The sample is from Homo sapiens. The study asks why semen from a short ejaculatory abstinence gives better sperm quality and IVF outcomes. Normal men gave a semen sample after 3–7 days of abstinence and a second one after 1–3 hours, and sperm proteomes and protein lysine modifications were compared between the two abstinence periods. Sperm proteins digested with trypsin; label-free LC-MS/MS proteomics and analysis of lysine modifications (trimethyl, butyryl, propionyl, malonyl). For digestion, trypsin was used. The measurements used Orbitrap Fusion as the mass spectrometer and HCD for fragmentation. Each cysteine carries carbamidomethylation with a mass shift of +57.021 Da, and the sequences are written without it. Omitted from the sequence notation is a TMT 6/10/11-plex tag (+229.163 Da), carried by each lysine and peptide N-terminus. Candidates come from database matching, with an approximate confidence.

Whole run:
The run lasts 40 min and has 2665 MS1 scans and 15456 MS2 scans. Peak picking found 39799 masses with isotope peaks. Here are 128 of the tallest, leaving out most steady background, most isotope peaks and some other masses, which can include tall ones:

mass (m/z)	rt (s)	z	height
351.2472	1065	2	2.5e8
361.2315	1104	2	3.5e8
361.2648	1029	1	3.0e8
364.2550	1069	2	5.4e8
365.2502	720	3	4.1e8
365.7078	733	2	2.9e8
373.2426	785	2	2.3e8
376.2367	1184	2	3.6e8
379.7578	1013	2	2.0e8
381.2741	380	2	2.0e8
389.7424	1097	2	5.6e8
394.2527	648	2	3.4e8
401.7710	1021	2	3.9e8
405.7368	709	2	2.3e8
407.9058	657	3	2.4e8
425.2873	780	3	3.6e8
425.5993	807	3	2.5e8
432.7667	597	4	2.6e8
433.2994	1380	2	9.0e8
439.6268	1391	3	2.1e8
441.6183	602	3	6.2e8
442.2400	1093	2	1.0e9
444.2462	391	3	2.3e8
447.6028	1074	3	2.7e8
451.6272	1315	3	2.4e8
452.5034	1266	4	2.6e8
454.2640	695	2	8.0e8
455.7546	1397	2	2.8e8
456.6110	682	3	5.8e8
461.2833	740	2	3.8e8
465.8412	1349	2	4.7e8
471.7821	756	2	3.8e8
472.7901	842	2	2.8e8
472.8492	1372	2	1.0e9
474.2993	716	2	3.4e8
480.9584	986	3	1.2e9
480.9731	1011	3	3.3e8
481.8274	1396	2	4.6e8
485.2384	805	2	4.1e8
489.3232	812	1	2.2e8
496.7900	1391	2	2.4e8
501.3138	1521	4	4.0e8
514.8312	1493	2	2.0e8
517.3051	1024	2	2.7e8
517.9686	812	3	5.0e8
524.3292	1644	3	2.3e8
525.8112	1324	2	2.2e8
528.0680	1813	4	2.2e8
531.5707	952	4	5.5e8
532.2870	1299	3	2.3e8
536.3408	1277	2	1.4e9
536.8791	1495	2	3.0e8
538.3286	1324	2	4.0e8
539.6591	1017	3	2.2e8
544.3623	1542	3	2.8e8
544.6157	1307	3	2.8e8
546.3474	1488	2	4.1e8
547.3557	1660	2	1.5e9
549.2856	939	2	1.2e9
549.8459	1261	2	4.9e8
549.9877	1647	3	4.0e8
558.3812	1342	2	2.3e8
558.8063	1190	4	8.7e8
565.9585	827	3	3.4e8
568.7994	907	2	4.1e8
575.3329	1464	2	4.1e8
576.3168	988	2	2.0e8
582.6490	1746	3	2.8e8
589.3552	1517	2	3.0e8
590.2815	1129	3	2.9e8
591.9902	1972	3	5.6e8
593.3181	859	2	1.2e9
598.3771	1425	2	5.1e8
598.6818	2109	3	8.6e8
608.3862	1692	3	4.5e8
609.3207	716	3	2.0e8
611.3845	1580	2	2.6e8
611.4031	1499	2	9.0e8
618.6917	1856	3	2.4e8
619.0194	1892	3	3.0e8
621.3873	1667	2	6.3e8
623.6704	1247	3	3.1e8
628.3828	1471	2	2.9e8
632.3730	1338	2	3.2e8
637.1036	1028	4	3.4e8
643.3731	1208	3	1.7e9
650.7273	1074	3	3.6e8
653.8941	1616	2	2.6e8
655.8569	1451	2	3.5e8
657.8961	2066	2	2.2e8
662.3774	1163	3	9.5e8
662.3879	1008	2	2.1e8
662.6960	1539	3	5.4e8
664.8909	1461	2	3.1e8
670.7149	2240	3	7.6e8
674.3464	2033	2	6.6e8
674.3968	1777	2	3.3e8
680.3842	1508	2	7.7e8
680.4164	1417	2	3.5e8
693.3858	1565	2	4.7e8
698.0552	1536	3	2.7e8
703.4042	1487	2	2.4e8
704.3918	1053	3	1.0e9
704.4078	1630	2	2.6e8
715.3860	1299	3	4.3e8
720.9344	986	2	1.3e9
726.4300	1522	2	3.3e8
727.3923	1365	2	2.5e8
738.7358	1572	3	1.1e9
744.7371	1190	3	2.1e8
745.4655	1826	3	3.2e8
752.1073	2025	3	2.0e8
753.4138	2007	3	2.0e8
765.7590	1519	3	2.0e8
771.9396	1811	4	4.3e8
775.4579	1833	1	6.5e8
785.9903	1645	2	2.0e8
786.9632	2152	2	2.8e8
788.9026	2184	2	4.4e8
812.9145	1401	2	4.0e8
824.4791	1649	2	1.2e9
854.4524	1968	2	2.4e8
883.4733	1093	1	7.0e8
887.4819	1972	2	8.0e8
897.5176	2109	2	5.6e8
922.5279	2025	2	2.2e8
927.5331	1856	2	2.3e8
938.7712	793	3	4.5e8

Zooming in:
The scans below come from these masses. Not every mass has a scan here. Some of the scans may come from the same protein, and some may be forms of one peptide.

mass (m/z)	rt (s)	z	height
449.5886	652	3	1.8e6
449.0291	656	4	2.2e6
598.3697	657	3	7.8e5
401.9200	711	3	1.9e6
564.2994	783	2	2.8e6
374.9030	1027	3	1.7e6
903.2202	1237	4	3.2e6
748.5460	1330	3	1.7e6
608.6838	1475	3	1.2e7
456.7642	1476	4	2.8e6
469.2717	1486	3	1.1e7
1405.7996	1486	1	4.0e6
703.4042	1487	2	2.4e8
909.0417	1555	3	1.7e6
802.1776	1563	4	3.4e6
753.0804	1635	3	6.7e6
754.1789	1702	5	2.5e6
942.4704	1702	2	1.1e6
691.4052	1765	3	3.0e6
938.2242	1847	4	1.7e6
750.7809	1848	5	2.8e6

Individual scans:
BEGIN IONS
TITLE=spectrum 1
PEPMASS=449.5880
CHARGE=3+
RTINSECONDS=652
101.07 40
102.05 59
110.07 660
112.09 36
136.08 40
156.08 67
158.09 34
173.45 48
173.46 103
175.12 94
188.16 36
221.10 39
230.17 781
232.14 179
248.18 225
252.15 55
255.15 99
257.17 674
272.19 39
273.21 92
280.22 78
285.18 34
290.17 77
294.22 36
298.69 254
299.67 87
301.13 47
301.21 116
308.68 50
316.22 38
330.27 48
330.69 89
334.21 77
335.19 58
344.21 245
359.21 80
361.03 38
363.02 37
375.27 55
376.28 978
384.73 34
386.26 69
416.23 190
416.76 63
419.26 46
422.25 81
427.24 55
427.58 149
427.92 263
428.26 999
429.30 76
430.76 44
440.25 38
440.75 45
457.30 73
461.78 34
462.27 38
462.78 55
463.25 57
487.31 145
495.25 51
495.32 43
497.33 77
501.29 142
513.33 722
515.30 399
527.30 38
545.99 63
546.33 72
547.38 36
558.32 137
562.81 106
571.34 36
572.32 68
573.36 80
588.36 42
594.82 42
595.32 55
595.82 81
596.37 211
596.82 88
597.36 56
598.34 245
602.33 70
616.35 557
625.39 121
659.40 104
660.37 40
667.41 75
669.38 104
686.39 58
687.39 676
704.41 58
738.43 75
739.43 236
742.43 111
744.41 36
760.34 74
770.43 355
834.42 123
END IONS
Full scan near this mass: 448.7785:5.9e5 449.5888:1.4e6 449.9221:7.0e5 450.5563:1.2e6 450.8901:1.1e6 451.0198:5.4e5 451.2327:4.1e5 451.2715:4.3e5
Peak identities:
376.28 → y1
513.33 → y2
257.17 → y2^2
660.37 → y3
330.69 → y3^2
359.21 → b1
416.23 → b2
515.30 → b3
616.35 → b4
687.39 → b5
834.42 → b6
495.32 → y2-H2O
596.37 → y3-CH4SO
298.69 → y3-CH4SO^2
667.41 → y4-CH4SO
598.34 → b4-H2O
669.38 → b5-H2O
770.43 → b6-CH4SO
487.31 → a3
588.36 → a4
659.40 → a5
428.26 → precursor-CH4SO^3
102.05 → immonium E
110.07 → immonium H
230.17 → cleaved tag
Putative peptide: EGVTAM[+15.9949]HK - confident, 99%
Source protein: ATPase family AAA domain-containing protein 3A (ATAD3A, Q9NVI7) (or a close relative)

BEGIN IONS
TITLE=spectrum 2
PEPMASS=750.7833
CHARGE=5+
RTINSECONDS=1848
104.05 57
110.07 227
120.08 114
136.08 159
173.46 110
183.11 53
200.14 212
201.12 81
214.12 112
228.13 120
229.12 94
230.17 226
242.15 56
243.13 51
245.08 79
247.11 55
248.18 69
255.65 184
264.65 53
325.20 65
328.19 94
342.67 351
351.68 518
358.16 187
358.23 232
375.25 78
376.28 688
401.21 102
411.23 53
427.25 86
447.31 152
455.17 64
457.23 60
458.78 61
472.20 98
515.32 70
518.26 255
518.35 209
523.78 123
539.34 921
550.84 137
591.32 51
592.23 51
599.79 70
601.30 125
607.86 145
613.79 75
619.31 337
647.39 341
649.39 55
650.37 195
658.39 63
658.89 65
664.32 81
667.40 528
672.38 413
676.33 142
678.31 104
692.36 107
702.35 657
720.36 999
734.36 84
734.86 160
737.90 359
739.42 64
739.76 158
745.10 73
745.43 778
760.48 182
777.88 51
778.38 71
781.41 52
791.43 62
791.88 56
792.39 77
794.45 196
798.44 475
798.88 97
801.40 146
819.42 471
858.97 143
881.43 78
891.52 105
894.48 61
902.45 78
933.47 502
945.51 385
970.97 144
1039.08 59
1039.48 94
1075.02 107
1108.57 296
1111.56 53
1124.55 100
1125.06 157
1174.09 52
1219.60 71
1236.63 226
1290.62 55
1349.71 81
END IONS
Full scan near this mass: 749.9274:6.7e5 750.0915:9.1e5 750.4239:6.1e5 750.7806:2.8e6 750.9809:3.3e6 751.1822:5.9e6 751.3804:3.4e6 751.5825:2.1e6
Peak identities:
376.28 → y1
539.34 → y2
667.40 → y3
798.44 → y4
945.51 → y5
1108.57 → y6
1236.63 → y7
1349.71 → y8
902.45 → y12^2
970.97 → y13^2
1075.02 → y15^2
1124.55 → y16^2
1174.09 → y17^2
358.23 → b1
518.26 → b2
619.31 → b3
720.36 → b4
819.42 → b5
933.47 → b6
1290.62 → b9
881.43 → b21^3
649.39 → y3-H2O
650.37 → y3-NH3
781.41 → y4-NH3
1219.60 → y7-NH3
601.30 → b3-H2O
702.35 → b4-H2O
591.32 → a3
692.36 → a4
791.43 → a5
183.11 → int TV-H2O
200.14 → int NL-CO
201.12 → int TV
214.12 → int VN
228.13 → int NL
229.12 → int DL
242.15 → int IQ
243.13 → int LE
245.08 → int ED
328.19 → int DLV
358.16 → int LED
455.17 → int HEMG
457.23 → int EDLV
472.20 → int NLED
104.05 → immonium M
110.07 → immonium H
120.08 → immonium F
136.08 → immonium Y
230.17 → cleaved tag
1125.06 → y16^2 M+1
Putative peptide: QCTTVNLEDLVVAHHEMGHIQYFMQYK - probable, 90%
Source protein: Angiotensin-converting enzyme (ACE, P12821)

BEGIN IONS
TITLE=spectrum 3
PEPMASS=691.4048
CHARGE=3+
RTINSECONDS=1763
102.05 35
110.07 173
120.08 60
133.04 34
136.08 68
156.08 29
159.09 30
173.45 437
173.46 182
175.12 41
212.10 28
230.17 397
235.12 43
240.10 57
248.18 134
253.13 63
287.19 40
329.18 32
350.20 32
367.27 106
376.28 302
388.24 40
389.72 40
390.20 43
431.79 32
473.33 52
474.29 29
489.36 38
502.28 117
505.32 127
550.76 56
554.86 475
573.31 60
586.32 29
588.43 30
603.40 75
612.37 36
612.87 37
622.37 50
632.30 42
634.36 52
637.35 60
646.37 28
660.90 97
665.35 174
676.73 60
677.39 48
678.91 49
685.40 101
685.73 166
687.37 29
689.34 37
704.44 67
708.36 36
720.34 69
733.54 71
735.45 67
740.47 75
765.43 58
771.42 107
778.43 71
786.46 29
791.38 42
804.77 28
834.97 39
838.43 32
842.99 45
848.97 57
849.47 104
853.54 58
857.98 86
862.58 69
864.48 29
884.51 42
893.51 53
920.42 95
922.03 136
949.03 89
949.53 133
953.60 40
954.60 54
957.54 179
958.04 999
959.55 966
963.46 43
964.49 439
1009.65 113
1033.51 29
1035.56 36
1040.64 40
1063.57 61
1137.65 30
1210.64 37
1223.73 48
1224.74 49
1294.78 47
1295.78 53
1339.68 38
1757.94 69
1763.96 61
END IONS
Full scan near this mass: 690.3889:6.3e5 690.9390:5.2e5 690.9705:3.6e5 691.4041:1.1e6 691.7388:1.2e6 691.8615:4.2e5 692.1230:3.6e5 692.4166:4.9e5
Peak identities:
376.28 → y1
733.54 → y2
367.27 → y2^2
862.58 → y3
431.79 → y3^2
1009.65 → y4
505.32 → y4^2
554.86 → y5^2
1223.73 → y6
612.37 → y6^2
1294.78 → y7
704.44 → y8^2
842.99 → y10^2
893.51 → y11^2
287.19 → b1
388.24 → b2
502.28 → b3
665.35 → b4
778.43 → b5
849.47 → b6
964.49 → b7
1063.57 → b8
1210.64 → b9
1339.68 → b10
848.97 → b11^2
884.51 → y11-H2O^2
474.29 → a3
637.35 → a4
1035.56 → a8
685.40 → precursor-H2O^3
685.73 → precursor-NH3^3
102.05 → immonium E
120.08 → immonium F
136.08 → immonium Y
230.17 → cleaved tag
612.87 → y6^2 M+1
1224.74 → y6 M+1
1295.78 → y7 M+1
Putative peptide: GTNYLADVFEKK - confident, 99%
Source protein: Protein S100-A7 (S100A7, P31151)

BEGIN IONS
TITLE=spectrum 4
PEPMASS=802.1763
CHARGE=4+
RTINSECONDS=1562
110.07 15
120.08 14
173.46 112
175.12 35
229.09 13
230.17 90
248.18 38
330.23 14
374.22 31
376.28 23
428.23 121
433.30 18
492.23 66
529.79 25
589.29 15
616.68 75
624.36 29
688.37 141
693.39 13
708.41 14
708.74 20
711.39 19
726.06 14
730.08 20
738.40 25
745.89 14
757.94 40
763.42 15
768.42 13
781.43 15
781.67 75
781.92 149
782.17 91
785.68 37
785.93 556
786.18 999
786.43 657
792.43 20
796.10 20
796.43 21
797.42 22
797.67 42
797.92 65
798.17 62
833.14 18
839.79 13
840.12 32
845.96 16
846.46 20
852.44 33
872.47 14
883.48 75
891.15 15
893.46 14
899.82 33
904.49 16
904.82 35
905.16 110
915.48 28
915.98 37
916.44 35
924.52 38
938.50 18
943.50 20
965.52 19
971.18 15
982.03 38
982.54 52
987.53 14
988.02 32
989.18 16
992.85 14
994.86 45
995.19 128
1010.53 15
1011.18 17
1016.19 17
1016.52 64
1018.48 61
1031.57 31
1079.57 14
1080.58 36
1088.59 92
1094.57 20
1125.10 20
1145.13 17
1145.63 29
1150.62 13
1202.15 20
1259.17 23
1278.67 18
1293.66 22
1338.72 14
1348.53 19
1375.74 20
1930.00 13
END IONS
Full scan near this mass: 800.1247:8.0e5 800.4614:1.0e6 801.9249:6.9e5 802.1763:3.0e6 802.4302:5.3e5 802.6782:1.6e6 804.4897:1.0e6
Peak identities:
175.12 → y1
1018.48 → y7
1375.74 → y8
688.37 → y8^2
745.89 → y9^2
924.52 → y10^2
616.68 → y10^3
982.03 → y11^2
1031.57 → y12^2
1088.59 → y13^2
726.06 → y13^3
1145.13 → y14^2
1202.15 → y15^2
1259.17 → y16^2
839.79 → y16^3
905.16 → y18^3
943.50 → y19^3
492.23 → b2
589.29 → b3
916.44 → b6
915.48 → b12^2
428.23 → b2-CH4SO
624.36 → b4-CH4SO
738.40 → b5-CH4SO
852.44 → b6-CH4SO
965.52 → b7-CH4SO
1079.57 → b8-CH4SO
1293.66 → b10-CH4SO
785.93 → precursor-CH4SO^4
797.42 → precursor-H2O^4
797.67 → precursor-NH3^4
120.08 → immonium F
230.17 → cleaved tag
786.18 → precursor-CH4SO^4 M+1
786.43 → precursor-CH4SO^4 M+2
797.92 → precursor-NH3^4 M+1
798.17 → precursor-NH3^4 M+2
840.12 → y16^3 M+1
915.98 → b12^2 M+1
982.54 → y11^2 M+1
1080.58 → b8-CH4SO M+1
1145.63 → y14^2 M+1
Putative peptide: M[+15.9949]DPVNNINVDKDKPYLYCFR as its M+1 isotope - confident, 99%
Source protein: Lipopolysaccharide-responsive and beige-like anchor protein (LRBA, P50851)

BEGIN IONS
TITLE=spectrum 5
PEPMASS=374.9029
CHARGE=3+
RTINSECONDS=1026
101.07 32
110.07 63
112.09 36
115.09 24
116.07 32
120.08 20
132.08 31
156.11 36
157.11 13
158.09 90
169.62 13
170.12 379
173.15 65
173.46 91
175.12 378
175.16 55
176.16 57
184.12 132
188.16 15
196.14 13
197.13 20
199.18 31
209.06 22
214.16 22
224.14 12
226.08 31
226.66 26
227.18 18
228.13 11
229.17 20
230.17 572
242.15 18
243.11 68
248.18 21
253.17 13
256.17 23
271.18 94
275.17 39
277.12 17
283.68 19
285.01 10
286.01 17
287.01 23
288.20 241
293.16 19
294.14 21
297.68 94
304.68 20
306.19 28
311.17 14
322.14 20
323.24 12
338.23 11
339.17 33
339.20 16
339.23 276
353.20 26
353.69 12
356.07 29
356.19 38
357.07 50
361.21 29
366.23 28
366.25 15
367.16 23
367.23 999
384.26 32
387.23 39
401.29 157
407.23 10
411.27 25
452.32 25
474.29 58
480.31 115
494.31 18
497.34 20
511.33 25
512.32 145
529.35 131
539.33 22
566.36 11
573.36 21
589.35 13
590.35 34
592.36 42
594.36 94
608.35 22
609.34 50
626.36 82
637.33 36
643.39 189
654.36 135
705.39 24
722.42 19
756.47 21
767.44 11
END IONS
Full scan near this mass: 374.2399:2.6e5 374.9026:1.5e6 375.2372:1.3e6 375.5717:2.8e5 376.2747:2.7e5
Peak identities:
175.12 → y1
288.20 → y2
401.29 → y3
529.35 → y4
643.39 → y5
756.47 → y6
367.23 → b1
184.12 → b1^2
480.31 → b2
594.36 → b3
297.68 → b3^2
722.42 → b4
157.11 → y1-H2O
158.09 → y1-NH3
271.18 → y2-NH3
384.26 → y3-NH3
511.33 → y4-H2O
512.32 → y4-NH3
626.36 → y5-NH3
705.39 → b4-NH3
353.20 → b4-NH3^2
339.23 → a1
452.32 → a2
566.36 → a3
199.18 → int LL-CO
214.16 → int QL-CO
227.18 → int LL
228.13 → int IN
242.15 → int QL
243.11 → int NQ
356.19 → int INQ
101.07 → immonium Q
110.07 → immonium H
112.09 → immonium R-NH3
230.17 → cleaved tag
Putative peptide: HINQLLR - possible, 50%; or HLNQLIR - possible, 50%
Source protein: Glypican-3 (GPC3, P51654) (or a close relative)

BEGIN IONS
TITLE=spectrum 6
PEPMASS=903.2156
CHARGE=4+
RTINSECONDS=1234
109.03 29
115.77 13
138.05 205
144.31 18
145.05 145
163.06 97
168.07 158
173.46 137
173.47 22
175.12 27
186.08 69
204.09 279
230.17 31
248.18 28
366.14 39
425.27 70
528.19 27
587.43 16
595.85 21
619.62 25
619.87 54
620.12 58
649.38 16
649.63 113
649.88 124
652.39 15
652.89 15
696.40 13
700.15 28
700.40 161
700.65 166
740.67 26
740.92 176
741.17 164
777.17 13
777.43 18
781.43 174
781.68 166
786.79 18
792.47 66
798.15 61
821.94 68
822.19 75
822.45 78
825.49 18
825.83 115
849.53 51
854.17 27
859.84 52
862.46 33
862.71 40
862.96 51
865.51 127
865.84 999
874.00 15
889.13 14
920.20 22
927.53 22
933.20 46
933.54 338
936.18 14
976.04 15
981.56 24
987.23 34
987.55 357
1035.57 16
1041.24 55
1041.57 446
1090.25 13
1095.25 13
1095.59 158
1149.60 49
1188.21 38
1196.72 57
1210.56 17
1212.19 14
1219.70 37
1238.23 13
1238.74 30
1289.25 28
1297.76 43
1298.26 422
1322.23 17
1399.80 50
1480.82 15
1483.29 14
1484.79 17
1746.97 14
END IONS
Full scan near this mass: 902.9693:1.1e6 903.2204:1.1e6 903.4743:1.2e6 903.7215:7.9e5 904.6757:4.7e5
Peak identities:
175.12 → y1
587.43 → b1
849.53 → b3
425.27 → b3^2
595.85 → b6^2
652.39 → b7^2
138.05 → HexNAc fragment oxonium
168.07 → HexNAc-2H2O oxonium
186.08 → HexNAc-H2O oxonium
204.09 → HexNAc oxonium
366.14 → HexHexNAc oxonium
528.19 → Hex2HexNAc oxonium
649.63 → Y1^4
700.40 → Y2^4
740.92 → Y3^4
781.43 → Y4^4
798.15 → Y0^3
821.94 → Y5^4
865.84 → Y1^3
933.54 → Y2^3
987.55 → Y3^3
1041.57 → Y4^3
1095.59 → Y5^3
1196.72 → Y0^2
1298.26 → Y1^2
1399.80 → Y2^2
1480.82 → Y3^2
230.17 → cleaved tag
649.88 → Y1^4 M+1
652.89 → b7^2 M+1
700.65 → Y2^4 M+1
741.17 → Y3^4 M+1
781.68 → Y4^4 M+1
822.19 → Y5^4 M+1
822.45 → Y5^4 M+2
Putative peptide: KFDVNQLQN[+1216.4229]TTIKR as its M+1 isotope - probable, 90%
Source protein: Angiotensin-converting enzyme (ACE, P12821)

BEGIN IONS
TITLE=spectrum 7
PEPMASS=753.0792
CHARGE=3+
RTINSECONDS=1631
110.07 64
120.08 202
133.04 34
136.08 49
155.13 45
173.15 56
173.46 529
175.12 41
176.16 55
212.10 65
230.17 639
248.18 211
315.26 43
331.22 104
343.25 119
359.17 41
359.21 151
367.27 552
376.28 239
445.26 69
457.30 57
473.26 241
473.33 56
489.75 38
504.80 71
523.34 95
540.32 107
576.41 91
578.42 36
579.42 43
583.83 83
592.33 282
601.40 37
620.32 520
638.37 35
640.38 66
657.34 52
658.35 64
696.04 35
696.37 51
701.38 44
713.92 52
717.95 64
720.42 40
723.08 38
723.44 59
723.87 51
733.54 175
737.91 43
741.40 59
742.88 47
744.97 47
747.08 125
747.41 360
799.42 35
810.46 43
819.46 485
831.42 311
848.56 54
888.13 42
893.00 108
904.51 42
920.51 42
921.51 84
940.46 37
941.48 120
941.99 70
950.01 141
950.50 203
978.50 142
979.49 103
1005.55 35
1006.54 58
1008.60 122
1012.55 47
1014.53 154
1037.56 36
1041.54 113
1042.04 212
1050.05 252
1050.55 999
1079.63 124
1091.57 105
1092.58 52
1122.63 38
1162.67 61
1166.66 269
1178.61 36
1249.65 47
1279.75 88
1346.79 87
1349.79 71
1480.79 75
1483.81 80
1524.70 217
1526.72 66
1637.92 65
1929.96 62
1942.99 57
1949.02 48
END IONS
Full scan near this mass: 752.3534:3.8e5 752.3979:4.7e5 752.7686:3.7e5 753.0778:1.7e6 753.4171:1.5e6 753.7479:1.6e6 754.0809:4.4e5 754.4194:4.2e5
Peak identities:
376.28 → y1
733.54 → y2
367.27 → y2^2
848.56 → y3
1008.60 → y4
504.80 → y4^2
1079.63 → y5
540.32 → y5^2
1166.66 → y6
583.83 → y6^2
1279.75 → y7
640.38 → y7^2
713.92 → y8^2
1637.92 → y10
819.46 → y10^2
893.00 → y11^2
950.01 → y12^2
359.21 → b1
473.26 → b2
620.32 → b3
831.42 → b5
978.50 → b6
1091.57 → b7
1178.61 → b8
1249.65 → b9
1524.70 → b11
941.48 → b12^2
810.46 → y10-H2O^2
331.22 → a1
445.26 → a2
592.33 → a3
747.08 → precursor-H2O^3
747.41 → precursor-NH3^3
212.10 → int PN
359.17 → int NFP
120.08 → immonium F
133.04 → immonium C(cam)
230.17 → cleaved tag
Putative peptide: ENFPNFLSACDKK - confident, 99%
Source protein: Protein S100-A7 (S100A7, P31151) (or a close relative)

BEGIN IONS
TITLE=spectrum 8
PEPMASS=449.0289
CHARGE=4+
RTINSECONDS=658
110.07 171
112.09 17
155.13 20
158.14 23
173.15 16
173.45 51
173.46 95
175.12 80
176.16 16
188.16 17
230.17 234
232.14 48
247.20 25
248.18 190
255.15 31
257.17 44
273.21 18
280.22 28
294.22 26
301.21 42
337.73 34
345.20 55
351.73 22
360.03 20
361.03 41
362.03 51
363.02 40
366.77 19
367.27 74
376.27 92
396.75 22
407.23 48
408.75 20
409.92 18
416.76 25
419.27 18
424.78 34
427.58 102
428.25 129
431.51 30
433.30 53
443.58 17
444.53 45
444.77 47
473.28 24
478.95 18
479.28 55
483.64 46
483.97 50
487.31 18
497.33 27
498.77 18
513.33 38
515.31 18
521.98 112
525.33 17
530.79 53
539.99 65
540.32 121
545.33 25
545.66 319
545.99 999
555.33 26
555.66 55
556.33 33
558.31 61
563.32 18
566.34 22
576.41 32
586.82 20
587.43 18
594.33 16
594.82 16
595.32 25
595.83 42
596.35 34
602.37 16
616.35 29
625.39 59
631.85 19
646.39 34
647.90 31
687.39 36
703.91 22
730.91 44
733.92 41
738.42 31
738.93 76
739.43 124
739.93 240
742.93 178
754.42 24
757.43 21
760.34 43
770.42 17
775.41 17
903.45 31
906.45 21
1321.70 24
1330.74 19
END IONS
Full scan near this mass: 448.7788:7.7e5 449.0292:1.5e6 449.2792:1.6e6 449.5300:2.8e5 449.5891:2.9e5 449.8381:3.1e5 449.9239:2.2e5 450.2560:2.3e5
Peak identities:
376.27 → y1
367.27 → y2^2
424.78 → y3^2
483.64 → y6^3
345.20 → b1
351.73 → b2^2
408.75 → b3^2
473.28 → b4^2
530.79 → b5^2
444.53 → precursor-H2O^4
444.77 → precursor-NH3^4
230.17 → cleaved tag
483.97 → y6^3 M+1
Putative peptide: DKNEDKK - probable, 90%
Source protein: Protein S100-A7 (S100A7, P31151) (or a close relative)

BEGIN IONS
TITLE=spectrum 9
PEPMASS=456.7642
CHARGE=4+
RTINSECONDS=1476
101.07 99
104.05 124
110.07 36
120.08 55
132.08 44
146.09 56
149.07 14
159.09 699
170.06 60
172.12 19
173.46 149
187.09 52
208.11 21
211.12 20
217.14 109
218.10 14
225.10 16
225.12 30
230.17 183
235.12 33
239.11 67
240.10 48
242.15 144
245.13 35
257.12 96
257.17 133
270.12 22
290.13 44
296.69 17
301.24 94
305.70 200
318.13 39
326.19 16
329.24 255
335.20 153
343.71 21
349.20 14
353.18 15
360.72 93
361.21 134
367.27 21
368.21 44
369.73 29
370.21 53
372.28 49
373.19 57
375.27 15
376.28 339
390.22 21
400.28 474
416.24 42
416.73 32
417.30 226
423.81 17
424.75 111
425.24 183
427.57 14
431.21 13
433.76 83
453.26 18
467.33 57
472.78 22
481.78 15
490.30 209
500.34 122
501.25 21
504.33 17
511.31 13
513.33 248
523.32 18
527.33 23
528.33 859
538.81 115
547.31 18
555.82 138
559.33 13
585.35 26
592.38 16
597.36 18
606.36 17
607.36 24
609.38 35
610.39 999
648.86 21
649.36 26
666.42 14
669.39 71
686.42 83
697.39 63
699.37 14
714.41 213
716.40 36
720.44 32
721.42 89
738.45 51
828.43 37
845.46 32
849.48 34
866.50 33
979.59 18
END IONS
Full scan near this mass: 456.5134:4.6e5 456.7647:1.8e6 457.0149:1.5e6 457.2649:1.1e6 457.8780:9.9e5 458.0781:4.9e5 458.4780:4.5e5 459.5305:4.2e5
Peak identities:
376.28 → y1
513.33 → y2
257.17 → y2^2
610.39 → y3
305.70 → y3^2
738.45 → y4
369.73 → y4^2
866.50 → y5
433.76 → y5^2
979.59 → y6
490.30 → y6^2
555.82 → y7^2
648.86 → y8^2
329.24 → b1
400.28 → b2
528.33 → b3
714.41 → b4
845.46 → b5
592.38 → y3-H2O
720.44 → y4-H2O
721.42 → y4-NH3
361.21 → y4-NH3^2
849.48 → y5-NH3
425.24 → y5-NH3^2
481.78 → y6-NH3^2
547.31 → y7-NH3^2
511.31 → b3-NH3
697.39 → b4-NH3
828.43 → b5-NH3
301.24 → a1
372.28 → a2
500.34 → a3
686.42 → a4
217.14 → int MI-CO
235.12 → int PH
242.15 → int IQ
245.13 → int MI
257.12 → int QQ
290.13 → int WM-CO
318.13 → int WM
370.21 → int IQQ
373.19 → int MIQ
431.21 → int WMI
501.25 → int MIQQ
101.07 → immonium Q
104.05 → immonium M
110.07 → immonium H
159.09 → immonium W
230.17 → cleaved tag
649.36 → y8^2 M+1
Putative peptide: VAQWMIQQPHK - confident, 99%
Source protein: Adenosine kinase (ADK, P55263)

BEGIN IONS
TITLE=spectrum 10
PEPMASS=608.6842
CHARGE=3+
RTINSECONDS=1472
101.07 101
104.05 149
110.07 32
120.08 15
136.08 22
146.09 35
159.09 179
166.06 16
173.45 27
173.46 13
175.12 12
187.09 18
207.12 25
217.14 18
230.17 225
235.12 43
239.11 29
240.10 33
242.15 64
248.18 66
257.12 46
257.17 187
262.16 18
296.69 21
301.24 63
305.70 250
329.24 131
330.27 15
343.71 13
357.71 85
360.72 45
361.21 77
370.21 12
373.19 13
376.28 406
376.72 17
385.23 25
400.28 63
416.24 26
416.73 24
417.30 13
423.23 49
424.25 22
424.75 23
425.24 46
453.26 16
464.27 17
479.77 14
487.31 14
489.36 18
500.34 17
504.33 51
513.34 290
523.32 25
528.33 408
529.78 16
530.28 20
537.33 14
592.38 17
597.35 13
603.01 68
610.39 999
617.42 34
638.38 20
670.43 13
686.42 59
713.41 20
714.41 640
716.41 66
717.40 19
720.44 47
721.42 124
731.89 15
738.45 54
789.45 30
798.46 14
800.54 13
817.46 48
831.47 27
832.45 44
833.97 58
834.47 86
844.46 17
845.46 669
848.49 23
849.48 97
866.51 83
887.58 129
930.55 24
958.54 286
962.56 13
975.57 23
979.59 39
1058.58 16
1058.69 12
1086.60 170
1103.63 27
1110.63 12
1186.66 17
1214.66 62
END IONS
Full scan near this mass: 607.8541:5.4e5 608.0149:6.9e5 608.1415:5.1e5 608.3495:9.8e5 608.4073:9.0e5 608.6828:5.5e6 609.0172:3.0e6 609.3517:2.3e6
The same neutral mass as scan 9, at another charge and at about the same time. The peaks in common include scan 9's y1, y2, y2^2, y3, y3^2, y4, y5 and y6.
Peak identities:
376.28 → y1
513.34 → y2
257.17 → y2^2
610.39 → y3
305.70 → y3^2
738.45 → y4
866.51 → y5
979.59 → y6
1110.63 → y7
329.24 → b1
400.28 → b2
528.33 → b3
714.41 → b4
845.46 → b5
958.54 → b6
1086.60 → b7
1214.66 → b8
592.38 → y3-H2O
720.44 → y4-H2O
721.42 → y4-NH3
361.21 → y4-NH3^2
849.48 → y5-NH3
425.24 → y5-NH3^2
962.56 → y6-NH3
301.24 → a1
500.34 → a3
686.42 → a4
817.46 → a5
930.55 → a6
1186.66 → a8
603.01 → precursor-NH3^3
207.12 → int PH-CO
235.12 → int PH
242.15 → int IQ
257.12 → int QQ
370.21 → int IQQ
373.19 → int MIQ
101.07 → immonium Q
104.05 → immonium M
110.07 → immonium H
159.09 → immonium W
230.17 → cleaved tag
Putative peptide: VAQWMIQQPHK - confident, 99%
Source protein: Adenosine kinase (ADK, P55263)

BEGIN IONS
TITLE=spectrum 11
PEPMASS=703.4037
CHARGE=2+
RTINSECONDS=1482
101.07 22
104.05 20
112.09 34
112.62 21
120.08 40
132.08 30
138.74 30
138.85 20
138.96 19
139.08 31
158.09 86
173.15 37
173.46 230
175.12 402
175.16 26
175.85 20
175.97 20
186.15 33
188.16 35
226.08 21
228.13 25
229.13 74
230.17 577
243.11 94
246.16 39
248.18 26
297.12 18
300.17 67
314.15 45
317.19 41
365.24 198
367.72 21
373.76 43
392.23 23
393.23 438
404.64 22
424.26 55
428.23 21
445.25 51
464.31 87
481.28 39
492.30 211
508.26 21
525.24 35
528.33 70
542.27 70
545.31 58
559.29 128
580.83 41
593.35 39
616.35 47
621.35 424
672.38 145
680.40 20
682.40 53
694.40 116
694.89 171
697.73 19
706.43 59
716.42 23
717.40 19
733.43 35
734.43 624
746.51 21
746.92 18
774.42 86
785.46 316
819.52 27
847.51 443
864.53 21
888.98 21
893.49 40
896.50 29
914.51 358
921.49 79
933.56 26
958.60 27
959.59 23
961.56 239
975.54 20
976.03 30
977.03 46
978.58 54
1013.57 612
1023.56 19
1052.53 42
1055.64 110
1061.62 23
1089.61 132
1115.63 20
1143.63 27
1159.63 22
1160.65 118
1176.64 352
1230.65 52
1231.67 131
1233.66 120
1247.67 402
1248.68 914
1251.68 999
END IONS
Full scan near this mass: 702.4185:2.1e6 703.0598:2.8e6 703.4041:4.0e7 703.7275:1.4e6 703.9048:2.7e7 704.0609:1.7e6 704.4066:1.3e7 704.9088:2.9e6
Peak identities:
175.12 → y1
246.16 → y2
317.19 → y3
445.25 → y4
559.29 → y5
672.38 → y6
785.46 → y7
914.51 → y8
1013.57 → y9
393.23 → b1
492.30 → b2
621.35 → b3
734.43 → b4
847.51 → b5
961.56 → b6
1089.61 → b7
1160.65 → b8
158.09 → y1-NH3
229.13 → y2-NH3
300.17 → y3-NH3
428.23 → y4-NH3
542.27 → y5-NH3
896.50 → y8-H2O
716.42 → b4-H2O
1143.63 → b8-NH3
365.24 → a1
464.31 → a2
593.35 → a3
706.43 → a4
819.52 → a5
933.56 → a6
1061.62 → a7
694.40 → precursor-H2O^2
694.89 → precursor-NH3^2
228.13 → int IN
243.11 → int NQ
314.15 → int NQA
101.07 → immonium Q
112.09 → immonium R-NH3
230.17 → cleaved tag
Putative peptide: YVELINQAAR - confident, 99%
Source protein: Angiotensin-converting enzyme (ACE, P12821)
Likely also present: TLGDTGFMPPDKITR (3+, m/z 703.06): b4 616.35, b5 717.40, y4 746.51, b6 774.42, b7 921.49, b8 1052.53, y7 1055.64

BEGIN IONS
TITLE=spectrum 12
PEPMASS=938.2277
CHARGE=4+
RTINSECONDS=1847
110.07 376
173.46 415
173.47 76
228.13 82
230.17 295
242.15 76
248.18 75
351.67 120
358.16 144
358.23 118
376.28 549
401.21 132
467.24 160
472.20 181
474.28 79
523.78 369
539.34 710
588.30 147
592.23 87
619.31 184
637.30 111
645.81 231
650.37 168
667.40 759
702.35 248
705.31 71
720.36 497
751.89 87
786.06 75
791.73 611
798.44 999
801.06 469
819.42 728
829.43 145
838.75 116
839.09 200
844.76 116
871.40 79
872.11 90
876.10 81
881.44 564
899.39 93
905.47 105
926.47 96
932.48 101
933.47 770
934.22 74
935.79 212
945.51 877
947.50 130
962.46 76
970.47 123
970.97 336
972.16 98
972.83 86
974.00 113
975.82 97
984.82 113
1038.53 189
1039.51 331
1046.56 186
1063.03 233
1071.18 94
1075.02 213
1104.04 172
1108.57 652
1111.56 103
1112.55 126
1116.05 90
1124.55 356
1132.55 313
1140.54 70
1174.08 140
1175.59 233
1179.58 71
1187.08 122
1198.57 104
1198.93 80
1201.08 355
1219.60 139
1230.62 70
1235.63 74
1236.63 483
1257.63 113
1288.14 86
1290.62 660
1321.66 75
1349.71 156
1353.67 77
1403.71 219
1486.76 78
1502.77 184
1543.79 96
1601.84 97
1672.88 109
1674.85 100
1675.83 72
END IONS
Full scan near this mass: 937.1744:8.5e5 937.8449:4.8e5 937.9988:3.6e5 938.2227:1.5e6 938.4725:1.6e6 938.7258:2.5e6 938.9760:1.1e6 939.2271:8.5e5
The same neutral mass as scan 2, in a different charge state and at about the same time. The peaks in common include scan 2's y5, y6, y7, y8, y13^2, y15^2, y16^2 and y17^2.
Peak identities:
376.28 → y1
539.34 → y2
667.40 → y3
798.44 → y4
945.51 → y5
1108.57 → y6
1236.63 → y7
1349.71 → y8
1486.76 → y9
1543.79 → y10
970.97 → y13^2
1039.51 → y14^2
1075.02 → y15^2
1124.55 → y16^2
1174.08 → y17^2
1288.14 → y19^2
358.23 → b1
619.31 → b3
720.36 → b4
819.42 → b5
933.47 → b6
1046.56 → b7
1175.59 → b8
1290.62 → b9
1403.71 → b10
1502.77 → b11
1601.84 → b12
1672.88 → b13
905.47 → b14^2
974.00 → b15^2
1038.53 → b16^2
1104.04 → b17^2
1132.55 → b18^2
1201.08 → b19^2
801.06 → b19^3
1257.63 → b20^2
838.75 → b20^3
1321.66 → b21^2
881.44 → b21^3
935.79 → b22^3
984.82 → b23^3
1071.18 → b25^3
650.37 → y3-NH3
1219.60 → y7-NH3
962.46 → y13-NH3^2
1116.05 → y16-NH3^2
702.35 → b4-H2O
228.13 → int NL
242.15 → int IQ
358.16 → int LED
472.20 → int NLED
110.07 → immonium H
230.17 → cleaved tag
839.09 → b20^3 M+1
Putative peptide: QCTTVNLEDLVVAHHEMGHIQYFMQYK - probable, 90%
Source protein: Angiotensin-converting enzyme (ACE, P12821)

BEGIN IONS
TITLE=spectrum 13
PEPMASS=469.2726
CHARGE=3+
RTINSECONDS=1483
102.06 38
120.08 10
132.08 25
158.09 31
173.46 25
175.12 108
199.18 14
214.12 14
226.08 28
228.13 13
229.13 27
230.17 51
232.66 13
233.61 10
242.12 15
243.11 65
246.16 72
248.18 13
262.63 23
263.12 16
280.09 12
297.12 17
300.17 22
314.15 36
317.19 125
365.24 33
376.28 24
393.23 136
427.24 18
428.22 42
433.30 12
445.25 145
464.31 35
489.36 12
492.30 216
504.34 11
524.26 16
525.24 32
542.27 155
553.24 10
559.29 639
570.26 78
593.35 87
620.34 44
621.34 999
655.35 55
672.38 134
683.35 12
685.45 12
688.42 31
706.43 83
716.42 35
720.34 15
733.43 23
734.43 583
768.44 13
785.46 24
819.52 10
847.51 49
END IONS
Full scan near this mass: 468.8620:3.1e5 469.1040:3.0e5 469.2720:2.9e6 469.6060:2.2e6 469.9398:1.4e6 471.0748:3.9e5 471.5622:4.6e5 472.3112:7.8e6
The same neutral mass as scan 11, in a different charge state and at about the same time. The peaks in common include that scan's b5, y1, y2, y3, y4, y5, y6 and y7.
Peak identities:
175.12 → y1
246.16 → y2
317.19 → y3
445.25 → y4
559.29 → y5
672.38 → y6
785.46 → y7
393.23 → b1
492.30 → b2
621.34 → b3
734.43 → b4
847.51 → b5
158.09 → y1-NH3
229.13 → y2-NH3
300.17 → y3-NH3
427.24 → y4-H2O
428.22 → y4-NH3
542.27 → y5-NH3
655.35 → y6-NH3
768.44 → y7-NH3
716.42 → b4-H2O
365.24 → a1
464.31 → a2
593.35 → a3
706.43 → a4
819.52 → a5
228.13 → int IN
243.11 → int NQ
314.15 → int NQA
102.06 → immonium E
230.17 → cleaved tag
Putative peptide: YVELINQAAR - confident, 99%
Source protein: Angiotensin-converting enzyme (ACE, P12821)

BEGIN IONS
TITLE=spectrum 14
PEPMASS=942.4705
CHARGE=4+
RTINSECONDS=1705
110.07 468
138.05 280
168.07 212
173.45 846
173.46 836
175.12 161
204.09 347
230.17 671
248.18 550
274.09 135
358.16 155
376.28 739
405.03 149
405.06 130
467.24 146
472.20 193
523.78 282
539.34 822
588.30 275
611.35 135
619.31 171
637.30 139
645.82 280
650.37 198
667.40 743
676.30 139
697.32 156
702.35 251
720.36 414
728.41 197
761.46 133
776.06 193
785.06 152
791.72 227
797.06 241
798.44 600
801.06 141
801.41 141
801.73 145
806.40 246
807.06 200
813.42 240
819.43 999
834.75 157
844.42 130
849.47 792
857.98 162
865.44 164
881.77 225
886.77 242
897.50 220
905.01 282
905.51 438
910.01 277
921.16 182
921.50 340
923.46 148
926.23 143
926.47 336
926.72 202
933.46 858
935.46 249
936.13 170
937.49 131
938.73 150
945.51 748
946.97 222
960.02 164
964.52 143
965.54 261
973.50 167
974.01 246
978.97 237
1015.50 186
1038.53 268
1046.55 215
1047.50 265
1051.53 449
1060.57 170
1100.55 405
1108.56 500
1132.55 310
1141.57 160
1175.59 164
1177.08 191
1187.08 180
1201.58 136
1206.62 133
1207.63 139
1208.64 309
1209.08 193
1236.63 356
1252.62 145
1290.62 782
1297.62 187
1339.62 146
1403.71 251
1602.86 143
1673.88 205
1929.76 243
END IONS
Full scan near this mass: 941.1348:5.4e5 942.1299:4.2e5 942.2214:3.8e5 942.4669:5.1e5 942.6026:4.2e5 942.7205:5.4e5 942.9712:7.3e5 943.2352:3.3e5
Peak identities:
376.28 → y1
539.34 → y2
667.40 → y3
798.44 → y4
945.51 → y5
1108.56 → y6
1236.63 → y7
978.97 → y13^2
1047.50 → y14^2
1132.55 → y16^2
619.31 → b3
720.36 → b4
819.43 → b5
933.46 → b6
1046.55 → b7
1175.59 → b8
1290.62 → b9
1403.71 → b10
974.01 → b15^2
1038.53 → b16^2
1209.08 → b19^2
806.40 → b19^3
886.77 → b21^3
650.37 → y3-NH3
946.97 → y13-CH4SO^2
1015.50 → y14-CH4SO^2
1100.55 → y16-CH4SO^2
702.35 → b4-H2O
801.41 → b5-H2O
926.23 → precursor-CH4SO^4
358.16 → int LED
472.20 → int NLED
110.07 → immonium H
230.17 → cleaved tag
926.47 → precursor-CH4SO^4 M+1
926.72 → precursor-CH4SO^4 M+2
Putative peptide: QCTTVNLEDLVVAHHEM[+15.9949]GHIQYFMQYK as its M+1 isotope - confident, 98%
Source protein: Angiotensin-converting enzyme (ACE, P12821)

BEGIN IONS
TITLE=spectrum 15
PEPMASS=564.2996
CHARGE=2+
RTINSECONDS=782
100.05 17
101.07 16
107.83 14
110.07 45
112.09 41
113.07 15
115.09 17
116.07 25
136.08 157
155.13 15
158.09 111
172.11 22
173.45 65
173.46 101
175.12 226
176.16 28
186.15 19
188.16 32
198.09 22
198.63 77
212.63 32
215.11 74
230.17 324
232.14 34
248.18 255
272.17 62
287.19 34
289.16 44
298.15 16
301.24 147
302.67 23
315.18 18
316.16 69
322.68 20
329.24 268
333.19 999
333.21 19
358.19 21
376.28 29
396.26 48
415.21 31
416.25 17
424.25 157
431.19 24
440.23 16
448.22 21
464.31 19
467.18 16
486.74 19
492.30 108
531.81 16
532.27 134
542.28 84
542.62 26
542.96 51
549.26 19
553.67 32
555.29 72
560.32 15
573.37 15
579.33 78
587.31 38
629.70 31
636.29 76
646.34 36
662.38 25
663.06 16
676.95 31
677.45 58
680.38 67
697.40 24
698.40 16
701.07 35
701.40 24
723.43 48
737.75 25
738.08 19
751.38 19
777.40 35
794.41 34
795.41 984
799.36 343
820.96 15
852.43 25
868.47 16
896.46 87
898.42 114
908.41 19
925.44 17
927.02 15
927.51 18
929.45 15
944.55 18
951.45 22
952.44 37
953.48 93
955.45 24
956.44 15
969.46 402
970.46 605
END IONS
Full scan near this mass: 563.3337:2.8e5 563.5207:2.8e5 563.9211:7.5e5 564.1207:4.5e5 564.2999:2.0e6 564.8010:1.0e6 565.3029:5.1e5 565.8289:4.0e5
Peak identities:
175.12 → y1
232.14 → y2
333.19 → y3
448.22 → y4
549.26 → y5
636.29 → y6
799.36 → y7
329.24 → b1
492.30 → b2
579.33 → b3
680.38 → b4
795.41 → b5
896.46 → b6
953.48 → b7
158.09 → y1-NH3
215.11 → y2-NH3
315.18 → y3-H2O
316.16 → y3-NH3
431.19 → y4-NH3
777.40 → b5-H2O
301.24 → a1
464.31 → a2
868.47 → a6
555.29 → precursor-H2O^2
467.18 → int YSTD
112.09 → immonium R-NH3
136.08 → immonium Y
230.17 → cleaved tag
Putative peptide: VYSTDTGR - confident, 99%
Source protein: Lipopolysaccharide-responsive and beige-like anchor protein (LRBA, P50851)

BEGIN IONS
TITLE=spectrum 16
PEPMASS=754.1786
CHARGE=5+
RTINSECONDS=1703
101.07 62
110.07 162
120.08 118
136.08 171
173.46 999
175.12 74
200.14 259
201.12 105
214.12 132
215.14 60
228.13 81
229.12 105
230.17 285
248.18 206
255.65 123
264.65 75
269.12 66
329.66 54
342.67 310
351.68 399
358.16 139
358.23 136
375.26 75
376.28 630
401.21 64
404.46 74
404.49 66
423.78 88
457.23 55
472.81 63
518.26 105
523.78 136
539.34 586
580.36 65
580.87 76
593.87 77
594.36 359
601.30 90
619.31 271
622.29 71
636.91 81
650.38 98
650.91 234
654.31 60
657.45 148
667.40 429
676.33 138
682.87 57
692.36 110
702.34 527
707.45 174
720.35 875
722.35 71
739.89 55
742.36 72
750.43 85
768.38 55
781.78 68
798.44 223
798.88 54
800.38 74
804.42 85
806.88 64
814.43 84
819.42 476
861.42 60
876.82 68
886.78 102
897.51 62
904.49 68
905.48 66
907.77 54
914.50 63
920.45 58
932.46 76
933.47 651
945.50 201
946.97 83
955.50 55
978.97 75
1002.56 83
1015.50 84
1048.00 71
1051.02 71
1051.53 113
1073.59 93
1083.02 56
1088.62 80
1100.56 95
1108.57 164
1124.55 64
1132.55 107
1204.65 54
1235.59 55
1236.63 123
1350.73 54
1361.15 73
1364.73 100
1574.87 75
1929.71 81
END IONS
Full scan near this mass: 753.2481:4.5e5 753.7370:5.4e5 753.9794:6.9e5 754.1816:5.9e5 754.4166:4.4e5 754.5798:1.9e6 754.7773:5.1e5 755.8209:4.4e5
Peak identities:
376.28 → y1
539.34 → y2
667.40 → y3
798.44 → y4
945.50 → y5
1108.57 → y6
1236.63 → y7
978.97 → y13^2
1083.02 → y15^2
722.35 → y15^3
1132.55 → y16^2
358.23 → b1
518.26 → b2
619.31 → b3
720.35 → b4
819.42 → b5
933.47 → b6
905.48 → b14^2
886.78 → b21^3
650.38 → y3-NH3
946.97 → y13-CH4SO^2
1051.02 → y15-CH4SO^2
1100.56 → y16-CH4SO^2
601.30 → b3-H2O
702.34 → b4-H2O
692.36 → a4
200.14 → int NL-CO
201.12 → int TV
214.12 → int VN
228.13 → int NL
229.12 → int DL
358.16 → int LED
457.23 → int EDLV
101.07 → immonium Q
110.07 → immonium H
120.08 → immonium F
136.08 → immonium Y
230.17 → cleaved tag
Putative peptide: QCTTVNLEDLVVAHHEM[+15.9949]GHIQYFMQYK as its M+1 isotope - confident, 98%
Source protein: Angiotensin-converting enzyme (ACE, P12821)

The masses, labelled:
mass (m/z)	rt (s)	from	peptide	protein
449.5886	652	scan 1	EGVTAM[+15.9949]HK	ATAD3A (or a close relative)
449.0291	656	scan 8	DKNEDKK	S100A7 (or a close relative)
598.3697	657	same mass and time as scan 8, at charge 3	DKNEDKK	S100A7 (or a close relative)
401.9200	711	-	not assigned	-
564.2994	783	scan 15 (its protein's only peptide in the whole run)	VYSTDTGR	LRBA (rests on one peptide)
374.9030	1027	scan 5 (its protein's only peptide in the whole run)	HINQLLR (I or L uncertain)	GPC3 (or a close relative) (rests on one peptide)
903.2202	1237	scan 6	KFDVNQLQN[+1216.4229]TTIKR as its M+1 isotope	ACE
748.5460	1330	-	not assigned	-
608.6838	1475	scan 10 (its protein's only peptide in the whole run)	VAQWMIQQPHK	ADK (rests on one peptide)
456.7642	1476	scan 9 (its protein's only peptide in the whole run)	VAQWMIQQPHK	ADK (rests on one peptide)
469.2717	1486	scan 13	YVELINQAAR	ACE
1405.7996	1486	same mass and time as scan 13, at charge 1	YVELINQAAR	ACE
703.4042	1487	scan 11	YVELINQAAR	ACE
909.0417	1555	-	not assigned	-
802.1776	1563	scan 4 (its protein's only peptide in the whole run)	M[+15.9949]DPVNNINVDKDKPYLYCFR as its M+1 isotope	LRBA (rests on one peptide)
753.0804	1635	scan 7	ENFPNFLSACDKK	S100A7 (or a close relative)
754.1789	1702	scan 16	QCTTVNLEDLVVAHHEM[+15.9949]GHIQYFMQYK as its M+1 isotope	ACE
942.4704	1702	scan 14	QCTTVNLEDLVVAHHEM[+15.9949]GHIQYFMQYK as its M+1 isotope	ACE
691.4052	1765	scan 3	GTNYLADVFEKK	S100A7
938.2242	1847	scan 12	QCTTVNLEDLVVAHHEMGHIQYFMQYK	ACE
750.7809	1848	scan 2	QCTTVNLEDLVVAHHEMGHIQYFMQYK	ACE

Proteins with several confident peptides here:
- Scans 2, 6, 11, 12, 13, 14 and 16: 3 peptides of Angiotensin-converting enzyme (ACE, P12821). These scans cover residues 706-719, 805-814 and 974-1000 of its 1306 residues.
- Scans 3, 7 and 8: 3 peptides of Protein S100-A7 (S100A7, P31151). These scans cover residues 38-69 of its 101 residues. 2 of the peptides could also come from a close relative.
- Scans 4 and 15: 2 peptides of Lipopolysaccharide-responsive and beige-like anchor protein (LRBA, P50851). These scans cover residues 239-258 and 2622-2629 of its 2863 residues.